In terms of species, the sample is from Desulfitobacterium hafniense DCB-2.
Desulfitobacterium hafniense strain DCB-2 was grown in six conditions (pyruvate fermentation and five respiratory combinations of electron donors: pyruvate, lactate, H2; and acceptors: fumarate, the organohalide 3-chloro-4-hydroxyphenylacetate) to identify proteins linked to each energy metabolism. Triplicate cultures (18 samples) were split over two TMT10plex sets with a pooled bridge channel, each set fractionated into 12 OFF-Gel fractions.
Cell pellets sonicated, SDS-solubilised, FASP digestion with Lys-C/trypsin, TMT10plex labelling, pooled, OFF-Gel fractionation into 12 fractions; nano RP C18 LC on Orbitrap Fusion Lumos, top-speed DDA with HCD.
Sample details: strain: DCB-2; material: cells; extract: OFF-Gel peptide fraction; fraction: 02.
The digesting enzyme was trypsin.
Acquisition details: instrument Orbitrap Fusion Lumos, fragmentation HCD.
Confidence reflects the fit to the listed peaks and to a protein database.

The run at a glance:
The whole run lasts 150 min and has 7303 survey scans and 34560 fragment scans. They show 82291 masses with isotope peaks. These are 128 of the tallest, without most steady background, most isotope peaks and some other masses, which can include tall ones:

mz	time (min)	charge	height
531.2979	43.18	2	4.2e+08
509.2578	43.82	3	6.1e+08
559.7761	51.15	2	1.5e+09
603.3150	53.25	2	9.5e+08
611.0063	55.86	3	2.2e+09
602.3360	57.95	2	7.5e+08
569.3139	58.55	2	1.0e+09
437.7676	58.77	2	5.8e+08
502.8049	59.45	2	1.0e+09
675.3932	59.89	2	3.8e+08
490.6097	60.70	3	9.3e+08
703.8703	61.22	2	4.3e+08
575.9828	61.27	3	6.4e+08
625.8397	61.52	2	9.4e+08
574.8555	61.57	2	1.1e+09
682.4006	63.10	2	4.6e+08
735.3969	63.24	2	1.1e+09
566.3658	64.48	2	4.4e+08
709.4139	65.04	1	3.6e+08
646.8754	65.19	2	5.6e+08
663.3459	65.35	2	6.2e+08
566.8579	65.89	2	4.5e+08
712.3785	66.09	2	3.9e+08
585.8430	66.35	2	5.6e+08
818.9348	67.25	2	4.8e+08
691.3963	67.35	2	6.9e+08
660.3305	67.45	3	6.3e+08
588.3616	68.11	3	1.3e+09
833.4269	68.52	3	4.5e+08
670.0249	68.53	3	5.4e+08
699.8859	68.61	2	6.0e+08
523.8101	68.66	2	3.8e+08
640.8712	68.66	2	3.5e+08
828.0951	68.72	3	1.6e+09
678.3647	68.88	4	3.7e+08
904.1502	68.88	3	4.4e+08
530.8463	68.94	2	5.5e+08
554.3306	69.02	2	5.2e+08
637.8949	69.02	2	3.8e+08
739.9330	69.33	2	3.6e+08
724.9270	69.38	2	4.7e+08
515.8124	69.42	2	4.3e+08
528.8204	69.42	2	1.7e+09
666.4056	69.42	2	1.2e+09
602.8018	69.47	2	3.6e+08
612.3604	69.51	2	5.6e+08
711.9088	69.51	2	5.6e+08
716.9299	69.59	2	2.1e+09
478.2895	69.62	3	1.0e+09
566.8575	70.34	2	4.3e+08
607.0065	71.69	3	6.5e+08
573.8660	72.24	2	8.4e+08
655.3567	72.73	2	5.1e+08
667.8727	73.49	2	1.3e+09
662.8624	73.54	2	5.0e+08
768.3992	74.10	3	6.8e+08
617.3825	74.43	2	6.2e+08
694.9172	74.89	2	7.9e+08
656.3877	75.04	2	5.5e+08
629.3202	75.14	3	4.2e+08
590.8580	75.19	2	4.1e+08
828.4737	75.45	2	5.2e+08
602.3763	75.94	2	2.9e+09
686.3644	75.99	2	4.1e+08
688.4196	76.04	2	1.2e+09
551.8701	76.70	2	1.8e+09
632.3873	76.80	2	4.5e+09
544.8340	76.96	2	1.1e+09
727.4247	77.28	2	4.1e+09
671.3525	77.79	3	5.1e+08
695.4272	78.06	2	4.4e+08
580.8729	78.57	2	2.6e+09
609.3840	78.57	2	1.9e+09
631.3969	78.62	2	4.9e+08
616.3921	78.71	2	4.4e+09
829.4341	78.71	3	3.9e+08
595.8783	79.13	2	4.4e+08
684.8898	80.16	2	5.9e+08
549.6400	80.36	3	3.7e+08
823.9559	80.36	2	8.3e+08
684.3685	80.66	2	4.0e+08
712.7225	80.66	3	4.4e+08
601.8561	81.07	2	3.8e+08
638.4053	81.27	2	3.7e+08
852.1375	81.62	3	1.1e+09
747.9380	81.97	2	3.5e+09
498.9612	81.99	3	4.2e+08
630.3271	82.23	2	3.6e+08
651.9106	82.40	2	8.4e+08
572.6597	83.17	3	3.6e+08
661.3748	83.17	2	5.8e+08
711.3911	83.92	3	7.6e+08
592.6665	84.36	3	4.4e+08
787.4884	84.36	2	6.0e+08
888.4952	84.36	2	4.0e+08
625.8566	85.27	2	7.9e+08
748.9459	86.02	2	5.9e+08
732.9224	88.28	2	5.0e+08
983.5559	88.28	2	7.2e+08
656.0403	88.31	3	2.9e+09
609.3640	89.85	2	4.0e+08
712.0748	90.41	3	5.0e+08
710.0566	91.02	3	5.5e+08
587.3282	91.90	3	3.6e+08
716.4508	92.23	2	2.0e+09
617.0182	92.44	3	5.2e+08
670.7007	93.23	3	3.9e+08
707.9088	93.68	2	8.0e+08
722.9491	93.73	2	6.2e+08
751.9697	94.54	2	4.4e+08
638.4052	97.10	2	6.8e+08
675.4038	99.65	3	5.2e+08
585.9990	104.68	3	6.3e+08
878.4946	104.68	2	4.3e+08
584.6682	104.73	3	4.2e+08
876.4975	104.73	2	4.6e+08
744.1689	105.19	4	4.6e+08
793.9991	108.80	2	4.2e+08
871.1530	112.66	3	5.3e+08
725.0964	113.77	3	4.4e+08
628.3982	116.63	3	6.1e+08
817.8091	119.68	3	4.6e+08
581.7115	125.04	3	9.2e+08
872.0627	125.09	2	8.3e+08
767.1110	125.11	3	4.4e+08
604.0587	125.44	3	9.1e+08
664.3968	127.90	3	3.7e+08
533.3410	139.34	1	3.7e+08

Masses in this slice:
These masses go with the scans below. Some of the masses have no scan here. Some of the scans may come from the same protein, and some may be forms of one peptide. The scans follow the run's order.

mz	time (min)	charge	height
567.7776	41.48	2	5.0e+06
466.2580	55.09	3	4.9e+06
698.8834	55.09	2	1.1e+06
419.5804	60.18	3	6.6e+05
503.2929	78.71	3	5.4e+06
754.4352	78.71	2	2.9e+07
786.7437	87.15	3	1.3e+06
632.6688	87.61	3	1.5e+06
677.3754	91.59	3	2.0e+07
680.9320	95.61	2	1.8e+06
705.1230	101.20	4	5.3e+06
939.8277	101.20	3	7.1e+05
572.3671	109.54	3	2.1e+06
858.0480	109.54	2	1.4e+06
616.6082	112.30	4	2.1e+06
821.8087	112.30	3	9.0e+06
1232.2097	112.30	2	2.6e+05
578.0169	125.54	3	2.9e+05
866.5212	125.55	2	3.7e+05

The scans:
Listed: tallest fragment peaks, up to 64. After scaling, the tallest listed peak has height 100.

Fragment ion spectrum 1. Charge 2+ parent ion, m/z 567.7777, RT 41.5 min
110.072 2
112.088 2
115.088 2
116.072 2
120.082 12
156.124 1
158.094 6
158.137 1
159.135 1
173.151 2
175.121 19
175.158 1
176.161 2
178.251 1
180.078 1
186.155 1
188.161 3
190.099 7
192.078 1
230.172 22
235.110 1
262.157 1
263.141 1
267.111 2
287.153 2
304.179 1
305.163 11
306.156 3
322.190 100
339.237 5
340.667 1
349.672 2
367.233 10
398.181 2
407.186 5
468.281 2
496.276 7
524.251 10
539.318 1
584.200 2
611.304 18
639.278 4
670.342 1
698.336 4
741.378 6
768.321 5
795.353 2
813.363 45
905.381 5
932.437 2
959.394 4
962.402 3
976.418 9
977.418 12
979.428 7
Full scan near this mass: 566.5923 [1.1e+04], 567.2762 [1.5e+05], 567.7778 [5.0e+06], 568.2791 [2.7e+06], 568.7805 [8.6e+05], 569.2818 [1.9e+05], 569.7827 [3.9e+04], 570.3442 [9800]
Proposed peptides:
  (+229.16)-HEDSDFR, firm, 99%
From: Ectoine/hydroxyectoine ABC transporter solute-binding protein (Dhaf_0746, B8FW24)
Fragment assignments: 175.121: y1; 322.190: y2; 524.251: y4; 639.278: y5; 768.321: y6; 367.233: b1; 496.276: b2; 611.304: b3; 698.336: b4; 349.672: b4 2+; 813.363: b5; 407.186: b5 2+; 158.094: y1-NH3; 304.179: y2-H2O; 305.163: y2-NH3; 340.667: b4-H2O 2+; 795.353: b5-H2O; 398.181: b5-H2O 2+; 339.237: a1; 468.281: a2; 670.342: a4; 110.072: imm(H); 112.088: imm(R-NH3); 120.082: imm(F); 230.172: whole tag

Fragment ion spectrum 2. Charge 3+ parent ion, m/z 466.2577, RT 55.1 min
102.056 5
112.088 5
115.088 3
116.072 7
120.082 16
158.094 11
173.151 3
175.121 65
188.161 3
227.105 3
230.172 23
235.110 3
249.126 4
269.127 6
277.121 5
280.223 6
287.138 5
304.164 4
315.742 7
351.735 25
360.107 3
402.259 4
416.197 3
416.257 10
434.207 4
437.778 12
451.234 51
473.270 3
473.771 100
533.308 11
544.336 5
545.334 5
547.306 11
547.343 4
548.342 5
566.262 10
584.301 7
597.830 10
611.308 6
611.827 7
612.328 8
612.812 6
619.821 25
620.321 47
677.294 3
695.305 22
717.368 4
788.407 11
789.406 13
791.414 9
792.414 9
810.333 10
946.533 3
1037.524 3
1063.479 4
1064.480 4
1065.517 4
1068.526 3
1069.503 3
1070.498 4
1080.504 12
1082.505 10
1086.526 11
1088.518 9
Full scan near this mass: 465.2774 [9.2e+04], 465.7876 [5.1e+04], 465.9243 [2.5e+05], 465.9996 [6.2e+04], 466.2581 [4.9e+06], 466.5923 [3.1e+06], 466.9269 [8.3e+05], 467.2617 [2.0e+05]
Proposed peptides:
  (+229.16)-K(+229.16)DEDFER, firm, 99%
From: Ribosome maturation factor RimP (rimP, B8FR10)
Fragment assignments: 175.121: y1; 304.164: y2; 451.234: y3; 566.262: y4; 695.305: y5; 810.333: y6; 351.735: b2 2+; 416.257: b3 2+; 946.533: b4; 473.771: b4 2+; 547.306: b5 2+; 611.827: b6 2+; 158.094: y1-NH3; 287.138: y2-NH3; 434.207: y3-NH3; 677.294: y5-H2O; 249.126: internal-FE-CO; 277.121: internal-FE; 360.107: internal-DED; 102.056: imm(E); 112.088: imm(R-NH3); 120.082: imm(F); 230.172: whole tag; 612.328: b6 2+ isotope

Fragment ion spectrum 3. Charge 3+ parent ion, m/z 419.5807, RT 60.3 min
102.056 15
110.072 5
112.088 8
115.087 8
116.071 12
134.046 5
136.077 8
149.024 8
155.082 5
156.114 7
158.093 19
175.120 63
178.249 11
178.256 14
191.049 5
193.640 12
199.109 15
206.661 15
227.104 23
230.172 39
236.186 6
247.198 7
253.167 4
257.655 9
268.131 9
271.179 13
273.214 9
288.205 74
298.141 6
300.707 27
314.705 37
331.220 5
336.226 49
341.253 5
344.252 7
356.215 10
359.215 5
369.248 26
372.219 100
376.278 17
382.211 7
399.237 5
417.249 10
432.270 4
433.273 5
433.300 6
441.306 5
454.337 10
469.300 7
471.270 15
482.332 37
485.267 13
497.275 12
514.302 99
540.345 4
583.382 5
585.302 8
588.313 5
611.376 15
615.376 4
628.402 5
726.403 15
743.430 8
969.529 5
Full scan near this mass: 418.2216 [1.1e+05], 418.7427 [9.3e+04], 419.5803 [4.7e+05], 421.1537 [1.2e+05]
Proposed peptides:
  (+229.16)-RLEDPELR, firm, 99%
From: N-acyl-D-amino-acid deacylase (Dhaf_2958, B8FYQ8)
Fragment assignments: 175.120: y1; 288.205: y2; 417.249: y3; 514.302: y4; 257.655: y4 2+; 193.640: b1 2+; 628.402: b3; 314.705: b3 2+; 743.430: b4; 372.219: b4 2+; 969.529: b6; 485.267: b6 2+; 158.093: y1-NH3; 271.179: y2-NH3; 399.237: y3-H2O; 497.275: y4-NH3; 482.332: b2-NH3; 611.376: b3-NH3; 726.403: b4-NH3; 199.109: internal-PE-CO; 227.104: internal-PE; 102.056: imm(E); 112.088: imm(R-NH3); 230.172: whole tag

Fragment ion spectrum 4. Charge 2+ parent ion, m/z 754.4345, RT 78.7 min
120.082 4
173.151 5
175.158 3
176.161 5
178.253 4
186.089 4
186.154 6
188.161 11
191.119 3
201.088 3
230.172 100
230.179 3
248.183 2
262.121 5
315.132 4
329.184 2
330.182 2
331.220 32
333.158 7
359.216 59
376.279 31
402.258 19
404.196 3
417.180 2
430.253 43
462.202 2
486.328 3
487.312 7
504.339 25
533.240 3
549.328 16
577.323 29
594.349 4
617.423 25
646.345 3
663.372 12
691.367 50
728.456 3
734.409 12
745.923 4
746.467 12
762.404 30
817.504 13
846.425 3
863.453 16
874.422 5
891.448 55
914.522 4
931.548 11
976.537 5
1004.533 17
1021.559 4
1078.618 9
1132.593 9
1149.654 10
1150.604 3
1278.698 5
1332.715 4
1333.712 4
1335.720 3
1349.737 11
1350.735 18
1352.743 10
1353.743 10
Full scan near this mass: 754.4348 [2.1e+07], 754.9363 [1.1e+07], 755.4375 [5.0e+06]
Proposed peptides:
  (+229.16)-EAFNAELQK(+229.16), firm, 99%
From: Ectoine/hydroxyectoine ABC transporter solute-binding protein (Dhaf_0746, B8FW24)
Fragment assignments: 376.279: y1; 504.339: y2; 617.423: y3; 746.467: y4; 817.504: y5; 931.548: y6; 1078.618: y7; 1149.654: y8; 359.216: b1; 430.253: b2; 577.323: b3; 691.367: b4; 762.404: b5; 891.448: b6; 1004.533: b7; 1132.593: b8; 486.328: y2-H2O; 487.312: y2-NH3; 728.456: y4-H2O; 914.522: y6-NH3; 874.422: b6-NH3; 331.220: a1; 402.258: a2; 549.328: a3; 663.372: a4; 734.409: a5; 863.453: a6; 976.537: a7; 745.923: p-NH3 2+; 186.089: internal-NA; 201.088: internal-AE; 262.121: internal-FN; 315.132: internal-NAE; 333.158: internal-AFN; 404.196: internal-AFNA; 462.202: internal-FNAE; 120.082: imm(F); 230.172: whole tag

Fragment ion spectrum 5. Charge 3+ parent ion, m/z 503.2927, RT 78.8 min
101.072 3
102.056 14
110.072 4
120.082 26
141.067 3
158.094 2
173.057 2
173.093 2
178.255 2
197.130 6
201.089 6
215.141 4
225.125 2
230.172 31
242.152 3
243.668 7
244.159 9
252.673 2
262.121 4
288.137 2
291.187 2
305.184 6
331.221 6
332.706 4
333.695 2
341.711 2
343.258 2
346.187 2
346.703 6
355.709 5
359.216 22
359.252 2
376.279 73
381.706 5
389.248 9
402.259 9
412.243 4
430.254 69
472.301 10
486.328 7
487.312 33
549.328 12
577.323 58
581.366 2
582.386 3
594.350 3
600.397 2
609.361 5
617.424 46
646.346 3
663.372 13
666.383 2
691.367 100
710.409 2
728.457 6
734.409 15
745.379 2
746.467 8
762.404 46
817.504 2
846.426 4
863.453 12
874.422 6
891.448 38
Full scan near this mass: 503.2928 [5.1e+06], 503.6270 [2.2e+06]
Same neutral mass as scan 4, at another charge and at about the same time. Shared peaks include that scan's b3, b4, b5, b6, y1, y3, y4 and y5.
Proposed peptides:
  (+229.16)-EAFNAELQK(+229.16), firm, 99%
From: Ectoine/hydroxyectoine ABC transporter solute-binding protein (Dhaf_0746, B8FW24)
Fragment assignments: 376.279: y1; 252.673: y2 2+; 617.424: y3; 746.467: y4; 817.504: y5; 359.216: b1; 430.254: b2; 577.323: b3; 691.367: b4; 762.404: b5; 891.448: b6; 359.252: y1-NH3; 486.328: y2-H2O; 487.312: y2-NH3; 244.159: y2-NH3 2+; 600.397: y3-NH3; 728.457: y4-H2O; 412.243: b2-H2O; 745.379: b5-NH3; 874.422: b6-NH3; 331.221: a1; 402.259: a2; 549.328: a3; 663.372: a4; 734.409: a5; 863.453: a6; 173.093: internal-AE-CO; 201.089: internal-AE; 242.152: internal-LQ; 262.121: internal-FN; 101.072: imm(Q); 102.056: imm(E); 120.082: imm(F); 230.172: whole tag

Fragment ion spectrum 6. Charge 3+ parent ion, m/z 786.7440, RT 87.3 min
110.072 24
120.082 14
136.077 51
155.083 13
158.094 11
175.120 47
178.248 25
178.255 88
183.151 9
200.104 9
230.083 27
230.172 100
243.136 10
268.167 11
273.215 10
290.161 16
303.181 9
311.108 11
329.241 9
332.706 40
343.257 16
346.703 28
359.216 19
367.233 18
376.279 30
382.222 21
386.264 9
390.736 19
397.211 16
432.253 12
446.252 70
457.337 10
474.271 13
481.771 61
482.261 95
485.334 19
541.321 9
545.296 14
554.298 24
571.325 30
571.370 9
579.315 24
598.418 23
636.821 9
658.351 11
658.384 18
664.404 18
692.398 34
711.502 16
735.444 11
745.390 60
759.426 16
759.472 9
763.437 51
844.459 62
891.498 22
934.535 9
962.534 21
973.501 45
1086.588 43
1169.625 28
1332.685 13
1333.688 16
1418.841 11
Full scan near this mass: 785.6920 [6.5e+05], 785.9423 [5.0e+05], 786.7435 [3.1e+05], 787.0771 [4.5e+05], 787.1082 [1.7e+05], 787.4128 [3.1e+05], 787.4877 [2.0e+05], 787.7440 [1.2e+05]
Proposed peptides:
  (+229.16)-HDPIAQAYM(+15.99)LEVSSPGLER, firm, 99%
From: Ribosome maturation factor RimP (rimP, B8FR10)
Fragment assignments: 175.120: y1; 474.271: y4; 571.325: y5; 658.351: y6; 745.390: y7; 844.459: y8; 973.501: y9; 1086.588: y10; 367.233: b1; 482.261: b2; 579.315: b3; 290.161: b3 2+; 692.398: b4; 346.703: b4 2+; 763.437: b5; 382.222: b5 2+; 891.498: b6; 446.252: b6 2+; 962.534: b7; 481.771: b7 2+; 636.821: b9 2+; 158.094: y1-NH3; 554.298: y5-NH3; 1169.625: y11-CH4SO; 1332.685: y12-CH4SO; 664.404: a4; 735.444: a5; 934.535: a7; 155.083: internal-PG; 200.104: internal-AQ; 243.136: internal-LE; 268.167: internal-PGL; 311.108: internal-YM(+15.99); 397.211: internal-DPIA; 110.072: imm(H); 136.077: imm(Y); 230.172: whole tag; 1333.688: y12-CH4SO isotope

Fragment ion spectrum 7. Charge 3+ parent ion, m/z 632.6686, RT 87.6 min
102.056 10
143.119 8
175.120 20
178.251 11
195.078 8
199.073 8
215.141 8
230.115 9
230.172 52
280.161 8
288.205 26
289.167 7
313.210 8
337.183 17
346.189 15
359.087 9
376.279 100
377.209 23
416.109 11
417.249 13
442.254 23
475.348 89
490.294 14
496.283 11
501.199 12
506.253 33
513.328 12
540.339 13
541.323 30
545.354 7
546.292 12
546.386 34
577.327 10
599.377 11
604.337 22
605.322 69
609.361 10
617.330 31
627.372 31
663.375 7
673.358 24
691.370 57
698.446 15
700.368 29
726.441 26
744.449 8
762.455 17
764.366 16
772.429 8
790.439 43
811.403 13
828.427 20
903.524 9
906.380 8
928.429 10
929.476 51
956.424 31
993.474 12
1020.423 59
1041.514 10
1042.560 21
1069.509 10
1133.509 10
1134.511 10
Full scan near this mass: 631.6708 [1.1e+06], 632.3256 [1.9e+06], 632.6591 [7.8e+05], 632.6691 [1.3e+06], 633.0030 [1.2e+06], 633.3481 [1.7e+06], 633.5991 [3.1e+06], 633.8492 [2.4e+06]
Proposed peptides:
  (+229.16)-M(+15.99)INSVITQM(+15.99)AEELR, firm, 99%
From: Phosphoesterase RecJ domain protein (Dhaf_3674, B8FR04)
Fragment assignments: 175.120: y1; 288.205: y2; 417.249: y3; 546.292: y4; 617.330: y5; 764.366: y6; 993.474: y8; 377.209: b1; 490.294: b2; 604.337: b3; 691.370: b4; 790.439: b5; 903.524: b6; 700.368: y6-CH4SO; 828.427: y7-CH4SO; 929.476: y8-CH4SO; 1042.560: y9-CH4SO; 540.339: b3-CH4SO; 627.372: b4-CH4SO; 673.358: b4-H2O; 726.441: b5-CH4SO; 772.429: b5-H2O; 663.375: a4; 102.056: imm(E); 230.172: whole tag

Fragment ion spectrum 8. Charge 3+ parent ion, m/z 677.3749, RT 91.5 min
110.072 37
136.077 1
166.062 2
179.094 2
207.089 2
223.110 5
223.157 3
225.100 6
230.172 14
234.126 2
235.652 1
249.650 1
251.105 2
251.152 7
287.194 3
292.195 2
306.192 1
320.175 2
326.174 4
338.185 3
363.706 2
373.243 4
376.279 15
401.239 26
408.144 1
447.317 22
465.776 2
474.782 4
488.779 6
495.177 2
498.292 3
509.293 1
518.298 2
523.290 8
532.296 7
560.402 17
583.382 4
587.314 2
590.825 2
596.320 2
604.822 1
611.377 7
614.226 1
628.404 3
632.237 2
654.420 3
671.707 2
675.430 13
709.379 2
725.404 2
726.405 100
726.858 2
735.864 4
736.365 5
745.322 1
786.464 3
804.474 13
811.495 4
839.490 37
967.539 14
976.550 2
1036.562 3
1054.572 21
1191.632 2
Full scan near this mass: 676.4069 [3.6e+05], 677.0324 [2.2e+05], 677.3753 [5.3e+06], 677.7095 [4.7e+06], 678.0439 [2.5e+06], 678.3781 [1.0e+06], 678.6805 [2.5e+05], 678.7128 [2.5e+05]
Proposed peptides:
  (+229.16)-GNPLDLHSYEDIAK(+229.16), firm, 99%
From: Ectoine/hydroxyectoine ABC transporter solute-binding protein (Dhaf_0746, B8FW24)
Fragment assignments: 376.279: y1; 447.317: y2; 560.402: y3; 675.430: y4; 804.474: y5; 967.539: y6; 1054.572: y7; 1191.632: y8; 596.320: y8 2+; 287.194: b1; 401.239: b2; 498.292: b3; 611.377: b4; 726.405: b5; 839.490: b6; 976.550: b7; 488.779: b7 2+; 532.296: b8 2+; 735.864: b11 2+; 786.464: y5-H2O; 1036.562: y7-H2O; 587.314: y8-H2O 2+; 709.379: b5-NH3; 523.290: b8-H2O 2+; 604.822: b9-H2O 2+; 726.858: b11-H2O 2+; 373.243: a2; 583.382: a4; 811.495: a6; 671.707: p-NH3 3+; 207.089: internal-HS-H2O; 223.110: internal-SY-CO; 223.157: internal-LH-CO; 225.100: internal-HS; 251.105: internal-SY; 251.152: internal-LH; 320.175: internal-LHS-H2O; 326.174: internal-PLD; 338.185: internal-LHS; 408.144: internal-YED; 495.177: internal-SYED; 110.072: imm(H); 136.077: imm(Y); 230.172: whole tag; 736.365: b11 2+ isotope

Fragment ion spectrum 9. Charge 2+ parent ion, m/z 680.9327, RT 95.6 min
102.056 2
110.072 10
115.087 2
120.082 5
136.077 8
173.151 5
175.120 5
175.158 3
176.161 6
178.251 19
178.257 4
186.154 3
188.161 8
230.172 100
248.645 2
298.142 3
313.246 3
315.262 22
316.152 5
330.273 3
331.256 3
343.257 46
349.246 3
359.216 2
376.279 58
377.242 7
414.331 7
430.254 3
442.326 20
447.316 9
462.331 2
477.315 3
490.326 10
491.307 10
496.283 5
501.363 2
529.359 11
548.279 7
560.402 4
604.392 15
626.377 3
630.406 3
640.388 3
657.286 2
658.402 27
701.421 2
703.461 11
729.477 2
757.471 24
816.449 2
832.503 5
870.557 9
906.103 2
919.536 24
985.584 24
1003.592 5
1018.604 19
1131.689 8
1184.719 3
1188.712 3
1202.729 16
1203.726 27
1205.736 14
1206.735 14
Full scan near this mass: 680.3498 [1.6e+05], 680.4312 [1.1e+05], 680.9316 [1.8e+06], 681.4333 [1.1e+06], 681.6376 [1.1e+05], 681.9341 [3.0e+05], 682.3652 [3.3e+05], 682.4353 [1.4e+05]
Proposed peptides:
  (+229.16)-LVSEVLDK(+229.16), firm, 99%
From: Ribosome maturation factor RimP (rimP, B8FR10)
Fragment assignments: 376.279: y1; 491.307: y2; 604.392: y3; 703.461: y4; 832.503: y5; 919.536: y6; 1018.604: y7; 343.257: b1; 442.326: b2; 529.359: b3; 658.402: b4; 757.471: b5; 870.557: b6; 985.584: b7; 640.388: b4-H2O; 315.262: a1; 414.331: a2; 501.363: a3; 630.406: a4; 729.477: a5; 298.142: internal-VSE-H2O; 316.152: internal-VSE; 102.056: imm(E); 230.172: whole tag

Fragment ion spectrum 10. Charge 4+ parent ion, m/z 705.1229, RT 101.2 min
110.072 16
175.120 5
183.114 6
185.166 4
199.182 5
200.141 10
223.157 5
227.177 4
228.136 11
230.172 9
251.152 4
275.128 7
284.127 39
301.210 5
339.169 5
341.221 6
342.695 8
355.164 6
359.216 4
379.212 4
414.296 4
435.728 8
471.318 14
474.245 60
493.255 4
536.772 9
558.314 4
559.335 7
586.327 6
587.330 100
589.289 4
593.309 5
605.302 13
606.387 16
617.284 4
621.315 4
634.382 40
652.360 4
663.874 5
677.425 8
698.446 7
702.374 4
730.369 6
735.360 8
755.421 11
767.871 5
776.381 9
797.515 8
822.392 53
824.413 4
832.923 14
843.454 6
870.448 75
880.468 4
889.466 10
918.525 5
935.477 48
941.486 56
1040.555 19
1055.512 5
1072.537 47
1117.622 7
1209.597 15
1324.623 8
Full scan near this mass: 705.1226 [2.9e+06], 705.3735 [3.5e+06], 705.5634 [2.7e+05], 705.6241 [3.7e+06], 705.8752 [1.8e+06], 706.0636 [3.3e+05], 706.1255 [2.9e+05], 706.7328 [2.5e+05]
Proposed peptides:
  (+229.16)-EDLPADAVILNLDHHISNQNFGR, firm, 99%
From: Phosphoesterase RecJ domain protein (Dhaf_3674, B8FR04)
Fragment assignments: 175.120: y1; 379.212: y3; 493.255: y4; 621.315: y5; 735.360: y6; 822.392: y7; 935.477: y8; 1072.537: y9; 536.772: y9 2+; 1209.597: y10; 605.302: y10 2+; 1324.623: y11; 776.381: y13 2+; 832.923: y14 2+; 889.466: y15 2+; 593.309: y15 3+; 359.216: b1; 474.245: b2; 587.330: b3; 755.421: b5; 870.448: b6; 941.486: b7; 1040.555: b8; 1055.512: y9-NH3; 767.871: y13-NH3 2+; 824.413: y14-NH3 2+; 880.468: y15-H2O 2+; 559.335: a3; 199.182: internal-IL-CO; 200.141: internal-LN-CO; 223.157: internal-HI-CO; 227.177: internal-IL; 228.136: internal-LN; 251.152: internal-HI; 275.128: internal-HH; 284.127: internal-PAD; 341.221: internal-ILN; 355.164: internal-PADA; 110.072: imm(H); 230.172: whole tag

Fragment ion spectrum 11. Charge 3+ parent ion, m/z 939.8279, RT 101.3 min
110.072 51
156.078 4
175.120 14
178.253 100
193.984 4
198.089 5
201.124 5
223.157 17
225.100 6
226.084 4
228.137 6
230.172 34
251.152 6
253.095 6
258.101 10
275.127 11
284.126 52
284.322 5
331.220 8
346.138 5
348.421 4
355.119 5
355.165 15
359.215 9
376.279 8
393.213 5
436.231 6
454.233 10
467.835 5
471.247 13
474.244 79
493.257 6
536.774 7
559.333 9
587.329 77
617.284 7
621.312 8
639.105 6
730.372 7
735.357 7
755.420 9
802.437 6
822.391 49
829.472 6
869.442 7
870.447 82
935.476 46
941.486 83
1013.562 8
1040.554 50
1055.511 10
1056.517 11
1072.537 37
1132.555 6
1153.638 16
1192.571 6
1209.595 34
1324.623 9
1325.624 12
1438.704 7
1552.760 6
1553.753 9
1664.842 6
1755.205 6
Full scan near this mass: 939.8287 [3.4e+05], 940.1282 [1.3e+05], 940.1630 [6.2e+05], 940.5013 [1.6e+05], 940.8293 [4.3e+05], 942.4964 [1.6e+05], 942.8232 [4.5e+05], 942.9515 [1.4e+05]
Same neutral mass as scan 10, in a different charge state and at about the same time. The peaks in common include that scan's y5, y6, y7, y8, y9, y9 2+, y10 and y11.
Proposed peptides:
  (+229.16)-EDLPADAVILNLDHHISNQNFGR, firm, 99%
From: Phosphoesterase RecJ domain protein (Dhaf_3674, B8FR04)
Fragment assignments: 175.120: y1; 493.257: y4; 621.312: y5; 735.357: y6; 822.391: y7; 935.476: y8; 1072.537: y9; 536.774: y9 2+; 1209.595: y10; 1324.623: y11; 1664.842: y14; 359.215: b1; 474.244: b2; 587.329: b3; 755.420: b5; 870.447: b6; 941.486: b7; 1040.554: b8; 1153.638: b9; 1055.511: y9-NH3; 1192.571: y10-NH3; 331.220: a1; 559.333: a3; 201.124: internal-IS; 223.157: internal-HI-CO; 225.100: internal-DH-CO; 228.137: internal-LN; 251.152: internal-HI; 253.095: internal-DH; 275.127: internal-HH; 284.126: internal-PAD; 355.165: internal-PADA; 454.233: internal-PADAV; 110.072: imm(H); 230.172: whole tag; 1056.517: y9-NH3 isotope; 1325.624: y11 isotope

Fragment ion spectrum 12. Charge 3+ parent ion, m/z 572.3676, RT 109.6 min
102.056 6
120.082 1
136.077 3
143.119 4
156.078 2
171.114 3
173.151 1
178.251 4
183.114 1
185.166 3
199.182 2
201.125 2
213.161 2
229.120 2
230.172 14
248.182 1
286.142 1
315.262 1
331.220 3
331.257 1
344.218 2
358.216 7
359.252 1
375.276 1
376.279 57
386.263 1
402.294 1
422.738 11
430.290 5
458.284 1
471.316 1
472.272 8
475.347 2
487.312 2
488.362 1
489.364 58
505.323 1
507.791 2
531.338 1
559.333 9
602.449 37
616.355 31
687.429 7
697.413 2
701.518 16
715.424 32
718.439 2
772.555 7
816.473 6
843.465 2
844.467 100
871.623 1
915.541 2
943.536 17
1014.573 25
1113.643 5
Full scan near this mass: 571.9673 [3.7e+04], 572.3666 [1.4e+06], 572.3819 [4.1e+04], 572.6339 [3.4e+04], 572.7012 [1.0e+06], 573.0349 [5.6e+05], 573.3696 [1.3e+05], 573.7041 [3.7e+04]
Proposed peptides:
  (+229.16)-TVEGVEVAVLLK(+229.16), firm, 99%
From: Phosphoesterase RecJ domain protein (Dhaf_3674, B8FR04)
Fragment assignments: 376.279: y1; 489.364: y2; 602.449: y3; 701.518: y4; 772.555: y5; 871.623: y6; 331.220: b1; 430.290: b2; 559.333: b3; 616.355: b4; 715.424: b5; 844.467: b6; 943.536: b7; 1014.573: b8; 1113.643: b9; 359.252: y1-NH3; 697.413: b5-H2O; 402.294: a2; 531.338: a3; 687.429: a5; 816.473: a6; 915.541: a7; 143.119: internal-VA-CO; 171.114: internal-VA; 185.166: internal-VL-CO; 201.125: internal-VE-CO; 213.161: internal-VL; 229.120: internal-VE; 286.142: internal-VEG; 102.056: imm(E); 230.172: whole tag

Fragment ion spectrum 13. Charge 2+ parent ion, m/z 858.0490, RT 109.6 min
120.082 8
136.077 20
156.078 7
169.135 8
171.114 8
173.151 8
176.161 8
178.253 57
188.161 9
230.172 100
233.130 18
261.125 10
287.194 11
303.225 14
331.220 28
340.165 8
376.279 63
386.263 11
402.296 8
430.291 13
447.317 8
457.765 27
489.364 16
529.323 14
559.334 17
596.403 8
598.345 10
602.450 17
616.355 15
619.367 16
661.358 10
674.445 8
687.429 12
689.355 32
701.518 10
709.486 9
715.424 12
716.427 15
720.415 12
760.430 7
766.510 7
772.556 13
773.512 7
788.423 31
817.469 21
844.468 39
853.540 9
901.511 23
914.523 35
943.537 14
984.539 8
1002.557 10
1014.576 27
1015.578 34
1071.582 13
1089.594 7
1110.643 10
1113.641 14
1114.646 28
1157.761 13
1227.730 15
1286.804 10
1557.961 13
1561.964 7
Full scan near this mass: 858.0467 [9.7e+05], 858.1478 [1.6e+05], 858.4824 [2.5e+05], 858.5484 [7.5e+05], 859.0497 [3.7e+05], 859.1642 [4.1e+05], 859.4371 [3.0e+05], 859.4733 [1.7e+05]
The same neutral mass as scan 12, in a different charge state and at about the same time. The peaks in common include that scan's b7, b8, b9, y1, y2, y3, y4 and y5.
Proposed peptides:
  (+229.16)-TVEGVEVAVLLK(+229.16), firm, 99%
From: Phosphoesterase RecJ domain protein (Dhaf_3674, B8FR04)
Fragment assignments: 376.279: y1; 489.364: y2; 602.450: y3; 701.518: y4; 772.556: y5; 331.220: b1; 430.291: b2; 559.334: b3; 616.355: b4; 715.424: b5; 844.468: b6; 943.537: b7; 1014.576: b8; 1113.641: b9; 598.345: b4-H2O; 303.225: a1; 402.296: a2; 687.429: a5; 230.172: whole tag; 1015.578: b8 isotope

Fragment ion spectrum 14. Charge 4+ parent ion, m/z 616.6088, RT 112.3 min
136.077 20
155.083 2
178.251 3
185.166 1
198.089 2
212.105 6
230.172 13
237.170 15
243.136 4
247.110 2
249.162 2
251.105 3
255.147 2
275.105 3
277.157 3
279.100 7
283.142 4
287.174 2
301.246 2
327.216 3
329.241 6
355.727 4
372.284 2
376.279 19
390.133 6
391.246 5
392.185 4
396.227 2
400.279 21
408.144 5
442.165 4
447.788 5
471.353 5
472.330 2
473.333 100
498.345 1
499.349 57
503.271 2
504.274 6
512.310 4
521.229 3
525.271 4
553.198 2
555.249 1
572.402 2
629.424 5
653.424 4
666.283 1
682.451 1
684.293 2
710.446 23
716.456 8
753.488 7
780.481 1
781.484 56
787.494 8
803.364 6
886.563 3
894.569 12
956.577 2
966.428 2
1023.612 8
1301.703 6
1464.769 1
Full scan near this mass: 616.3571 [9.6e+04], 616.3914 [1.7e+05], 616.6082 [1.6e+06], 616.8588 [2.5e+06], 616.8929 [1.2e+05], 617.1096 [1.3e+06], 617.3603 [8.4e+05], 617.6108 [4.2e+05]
Proposed peptides:
  (+229.16)-VAVPGGAIEYDYLVASGVPK(+229.16), firm, 99%
From: Ectoine/hydroxyectoine ABC transporter solute-binding protein (Dhaf_0746, B8FW24)
Fragment assignments: 376.279: y1; 473.333: y2; 237.170: y2 2+; 572.402: y3; 629.424: y4; 716.456: y5; 787.494: y6; 886.563: y7; 329.241: b1; 400.279: b2; 499.349: b3; 653.424: b5; 710.446: b6; 781.484: b7; 894.569: b8; 1023.612: b9; 1301.703: b11; 1464.769: b12; 301.246: a1; 372.284: a2; 471.353: a3; 682.451: a6; 753.488: a7; 155.083: internal-PG; 212.105: internal-PGG; 243.136: internal-IE; 249.162: internal-YL-CO; 251.105: internal-YD-CO; 277.157: internal-YL; 279.100: internal-YD; 283.142: internal-PGGA; 390.133: internal-EYD-H2O; 392.185: internal-DYL; 396.227: internal-PGGAI; 408.144: internal-EYD; 442.165: internal-YDY; 521.229: internal-IEYD; 525.271: internal-PGGAIE; 555.249: internal-YDYL; 136.077: imm(Y); 230.172: whole tag

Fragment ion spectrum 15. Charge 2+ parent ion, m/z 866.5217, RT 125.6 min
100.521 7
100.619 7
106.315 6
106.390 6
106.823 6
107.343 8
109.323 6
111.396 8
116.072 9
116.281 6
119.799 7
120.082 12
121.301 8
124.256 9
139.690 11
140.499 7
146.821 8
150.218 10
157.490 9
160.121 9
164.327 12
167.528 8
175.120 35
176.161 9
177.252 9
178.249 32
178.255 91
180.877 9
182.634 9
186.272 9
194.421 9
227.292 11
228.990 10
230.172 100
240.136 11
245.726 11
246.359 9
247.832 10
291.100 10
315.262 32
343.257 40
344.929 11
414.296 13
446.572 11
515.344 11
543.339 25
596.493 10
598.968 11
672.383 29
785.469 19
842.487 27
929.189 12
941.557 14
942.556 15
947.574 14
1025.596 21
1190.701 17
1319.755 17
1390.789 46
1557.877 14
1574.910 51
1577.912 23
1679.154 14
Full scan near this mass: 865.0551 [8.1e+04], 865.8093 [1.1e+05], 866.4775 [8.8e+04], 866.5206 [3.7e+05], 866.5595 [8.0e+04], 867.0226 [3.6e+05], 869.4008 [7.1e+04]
Proposed peptides:
  (+229.16)-LAEELGVTVLGFVR, firm, 99%
From: Sulfur carrier protein FdhD (fdhD, B8FZL9)
Fragment assignments: 175.120: y1; 947.574: y9; 343.257: b1; 414.296: b2; 543.339: b3; 672.383: b4; 785.469: b5; 842.487: b6; 941.557: b7; 315.262: a1; 515.344: a3; 120.082: imm(F); 230.172: whole tag; 942.556: b7 isotope

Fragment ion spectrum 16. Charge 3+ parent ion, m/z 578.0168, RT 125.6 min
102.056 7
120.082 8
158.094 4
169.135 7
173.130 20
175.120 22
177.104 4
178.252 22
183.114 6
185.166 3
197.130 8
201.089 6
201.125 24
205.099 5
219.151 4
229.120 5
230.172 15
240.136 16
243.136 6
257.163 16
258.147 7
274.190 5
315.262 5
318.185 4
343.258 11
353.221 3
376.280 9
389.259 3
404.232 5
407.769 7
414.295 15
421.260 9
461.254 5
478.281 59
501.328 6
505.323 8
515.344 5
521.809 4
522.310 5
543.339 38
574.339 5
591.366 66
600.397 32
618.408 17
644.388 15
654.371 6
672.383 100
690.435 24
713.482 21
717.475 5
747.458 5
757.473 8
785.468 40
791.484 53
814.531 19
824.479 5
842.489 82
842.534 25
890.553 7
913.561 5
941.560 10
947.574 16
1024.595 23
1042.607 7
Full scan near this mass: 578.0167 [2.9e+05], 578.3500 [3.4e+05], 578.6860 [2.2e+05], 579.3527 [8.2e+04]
The same neutral mass as scan 15, at another charge and at about the same time. The peaks in common include scan 15's b2, b3, b4, b5, b6, b7, y1 and y9.
Proposed peptides:
  (+229.16)-LAEELGVTVLGFVR, firm, 99%
From: Sulfur carrier protein FdhD (fdhD, B8FZL9)
Fragment assignments: 175.120: y1; 274.190: y2; 421.260: y3; 478.281: y4; 591.366: y5; 690.435: y6; 791.484: y7; 890.553: y8; 947.574: y9; 343.258: b1; 414.295: b2; 543.339: b3; 672.383: b4; 785.468: b5; 842.489: b6; 941.560: b7; 1042.607: b8; 158.094: y1-NH3; 257.163: y2-NH3; 404.232: y3-NH3; 461.254: y4-NH3; 574.339: y5-NH3; 654.371: b4-H2O; 824.479: b6-H2O; 1024.595: b8-H2O; 315.262: a1; 515.344: a3; 644.388: a4; 757.473: a5; 913.561: a7; 173.130: internal-VT-CO; 177.104: internal-GF-CO; 183.114: internal-VT-H2O; 201.089: internal-AE; 201.125: internal-VT; 205.099: internal-GF; 240.136: internal-GVT-H2O; 243.136: internal-EL; 258.147: internal-GVT; 318.185: internal-LGF; 102.056: imm(E); 120.082: imm(F); 230.172: whole tag

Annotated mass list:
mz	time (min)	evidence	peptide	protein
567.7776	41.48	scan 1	(+229.16)-HEDSDFR	Ectoine/hydroxyectoine ABC transporter solute-binding protein (B8FW24)
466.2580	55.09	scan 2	(+229.16)-K(+229.16)DEDFER	rimP
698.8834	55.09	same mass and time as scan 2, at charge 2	(+229.16)-K(+229.16)DEDFER	rimP
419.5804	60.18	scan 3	(+229.16)-RLEDPELR	N-acyl-D-amino-acid deacylase (B8FYQ8)
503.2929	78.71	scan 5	(+229.16)-EAFNAELQK(+229.16)	Ectoine/hydroxyectoine ABC transporter solute-binding protein (B8FW24)
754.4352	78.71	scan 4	(+229.16)-EAFNAELQK(+229.16)	Ectoine/hydroxyectoine ABC transporter solute-binding protein (B8FW24)
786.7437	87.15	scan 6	(+229.16)-HDPIAQAYM(+15.99)LEVSSPGLER	rimP
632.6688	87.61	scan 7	(+229.16)-M(+15.99)INSVITQM(+15.99)AEELR	Phosphoesterase RecJ domain protein (B8FR04)
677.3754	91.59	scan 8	(+229.16)-GNPLDLHSYEDIAK(+229.16)	Ectoine/hydroxyectoine ABC transporter solute-binding protein (B8FW24)
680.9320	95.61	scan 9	(+229.16)-LVSEVLDK(+229.16)	rimP
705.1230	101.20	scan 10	(+229.16)-EDLPADAVILNLDHHISNQNFGR	Phosphoesterase RecJ domain protein (B8FR04)
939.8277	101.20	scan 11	(+229.16)-EDLPADAVILNLDHHISNQNFGR	Phosphoesterase RecJ domain protein (B8FR04)
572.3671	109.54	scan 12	(+229.16)-TVEGVEVAVLLK(+229.16)	Phosphoesterase RecJ domain protein (B8FR04)
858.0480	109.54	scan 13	(+229.16)-TVEGVEVAVLLK(+229.16)	Phosphoesterase RecJ domain protein (B8FR04)
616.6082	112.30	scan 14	(+229.16)-VAVPGGAIEYDYLVASGVPK(+229.16)	Ectoine/hydroxyectoine ABC transporter solute-binding protein (B8FW24)
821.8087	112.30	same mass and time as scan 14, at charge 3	(+229.16)-VAVPGGAIEYDYLVASGVPK(+229.16)	Ectoine/hydroxyectoine ABC transporter solute-binding protein (B8FW24)
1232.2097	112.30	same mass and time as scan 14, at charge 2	(+229.16)-VAVPGGAIEYDYLVASGVPK(+229.16)	Ectoine/hydroxyectoine ABC transporter solute-binding protein (B8FW24)
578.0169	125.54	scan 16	(+229.16)-LAEELGVTVLGFVR	fdhD
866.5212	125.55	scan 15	(+229.16)-LAEELGVTVLGFVR	fdhD

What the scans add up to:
- Scans 1, 4, 5, 8 and 14: 4 peptides of Ectoine/hydroxyectoine ABC transporter solute-binding protein (Dhaf_0746, B8FW24). These scans cover residues 141-154, 160-179 and 248-263 of its 295 residues.
- Scans 2, 6 and 9: 3 peptides of Ribosome maturation factor RimP (rimP, B8FR10). These scans cover residues 59-85 and 89-95 of its 152 residues.
- Scans 7, 10, 11, 12 and 13: 3 peptides of Phosphoesterase RecJ domain protein (Dhaf_3674, B8FR04). These scans cover residues 1-14, 98-120 and 251-262 of its 326 residues.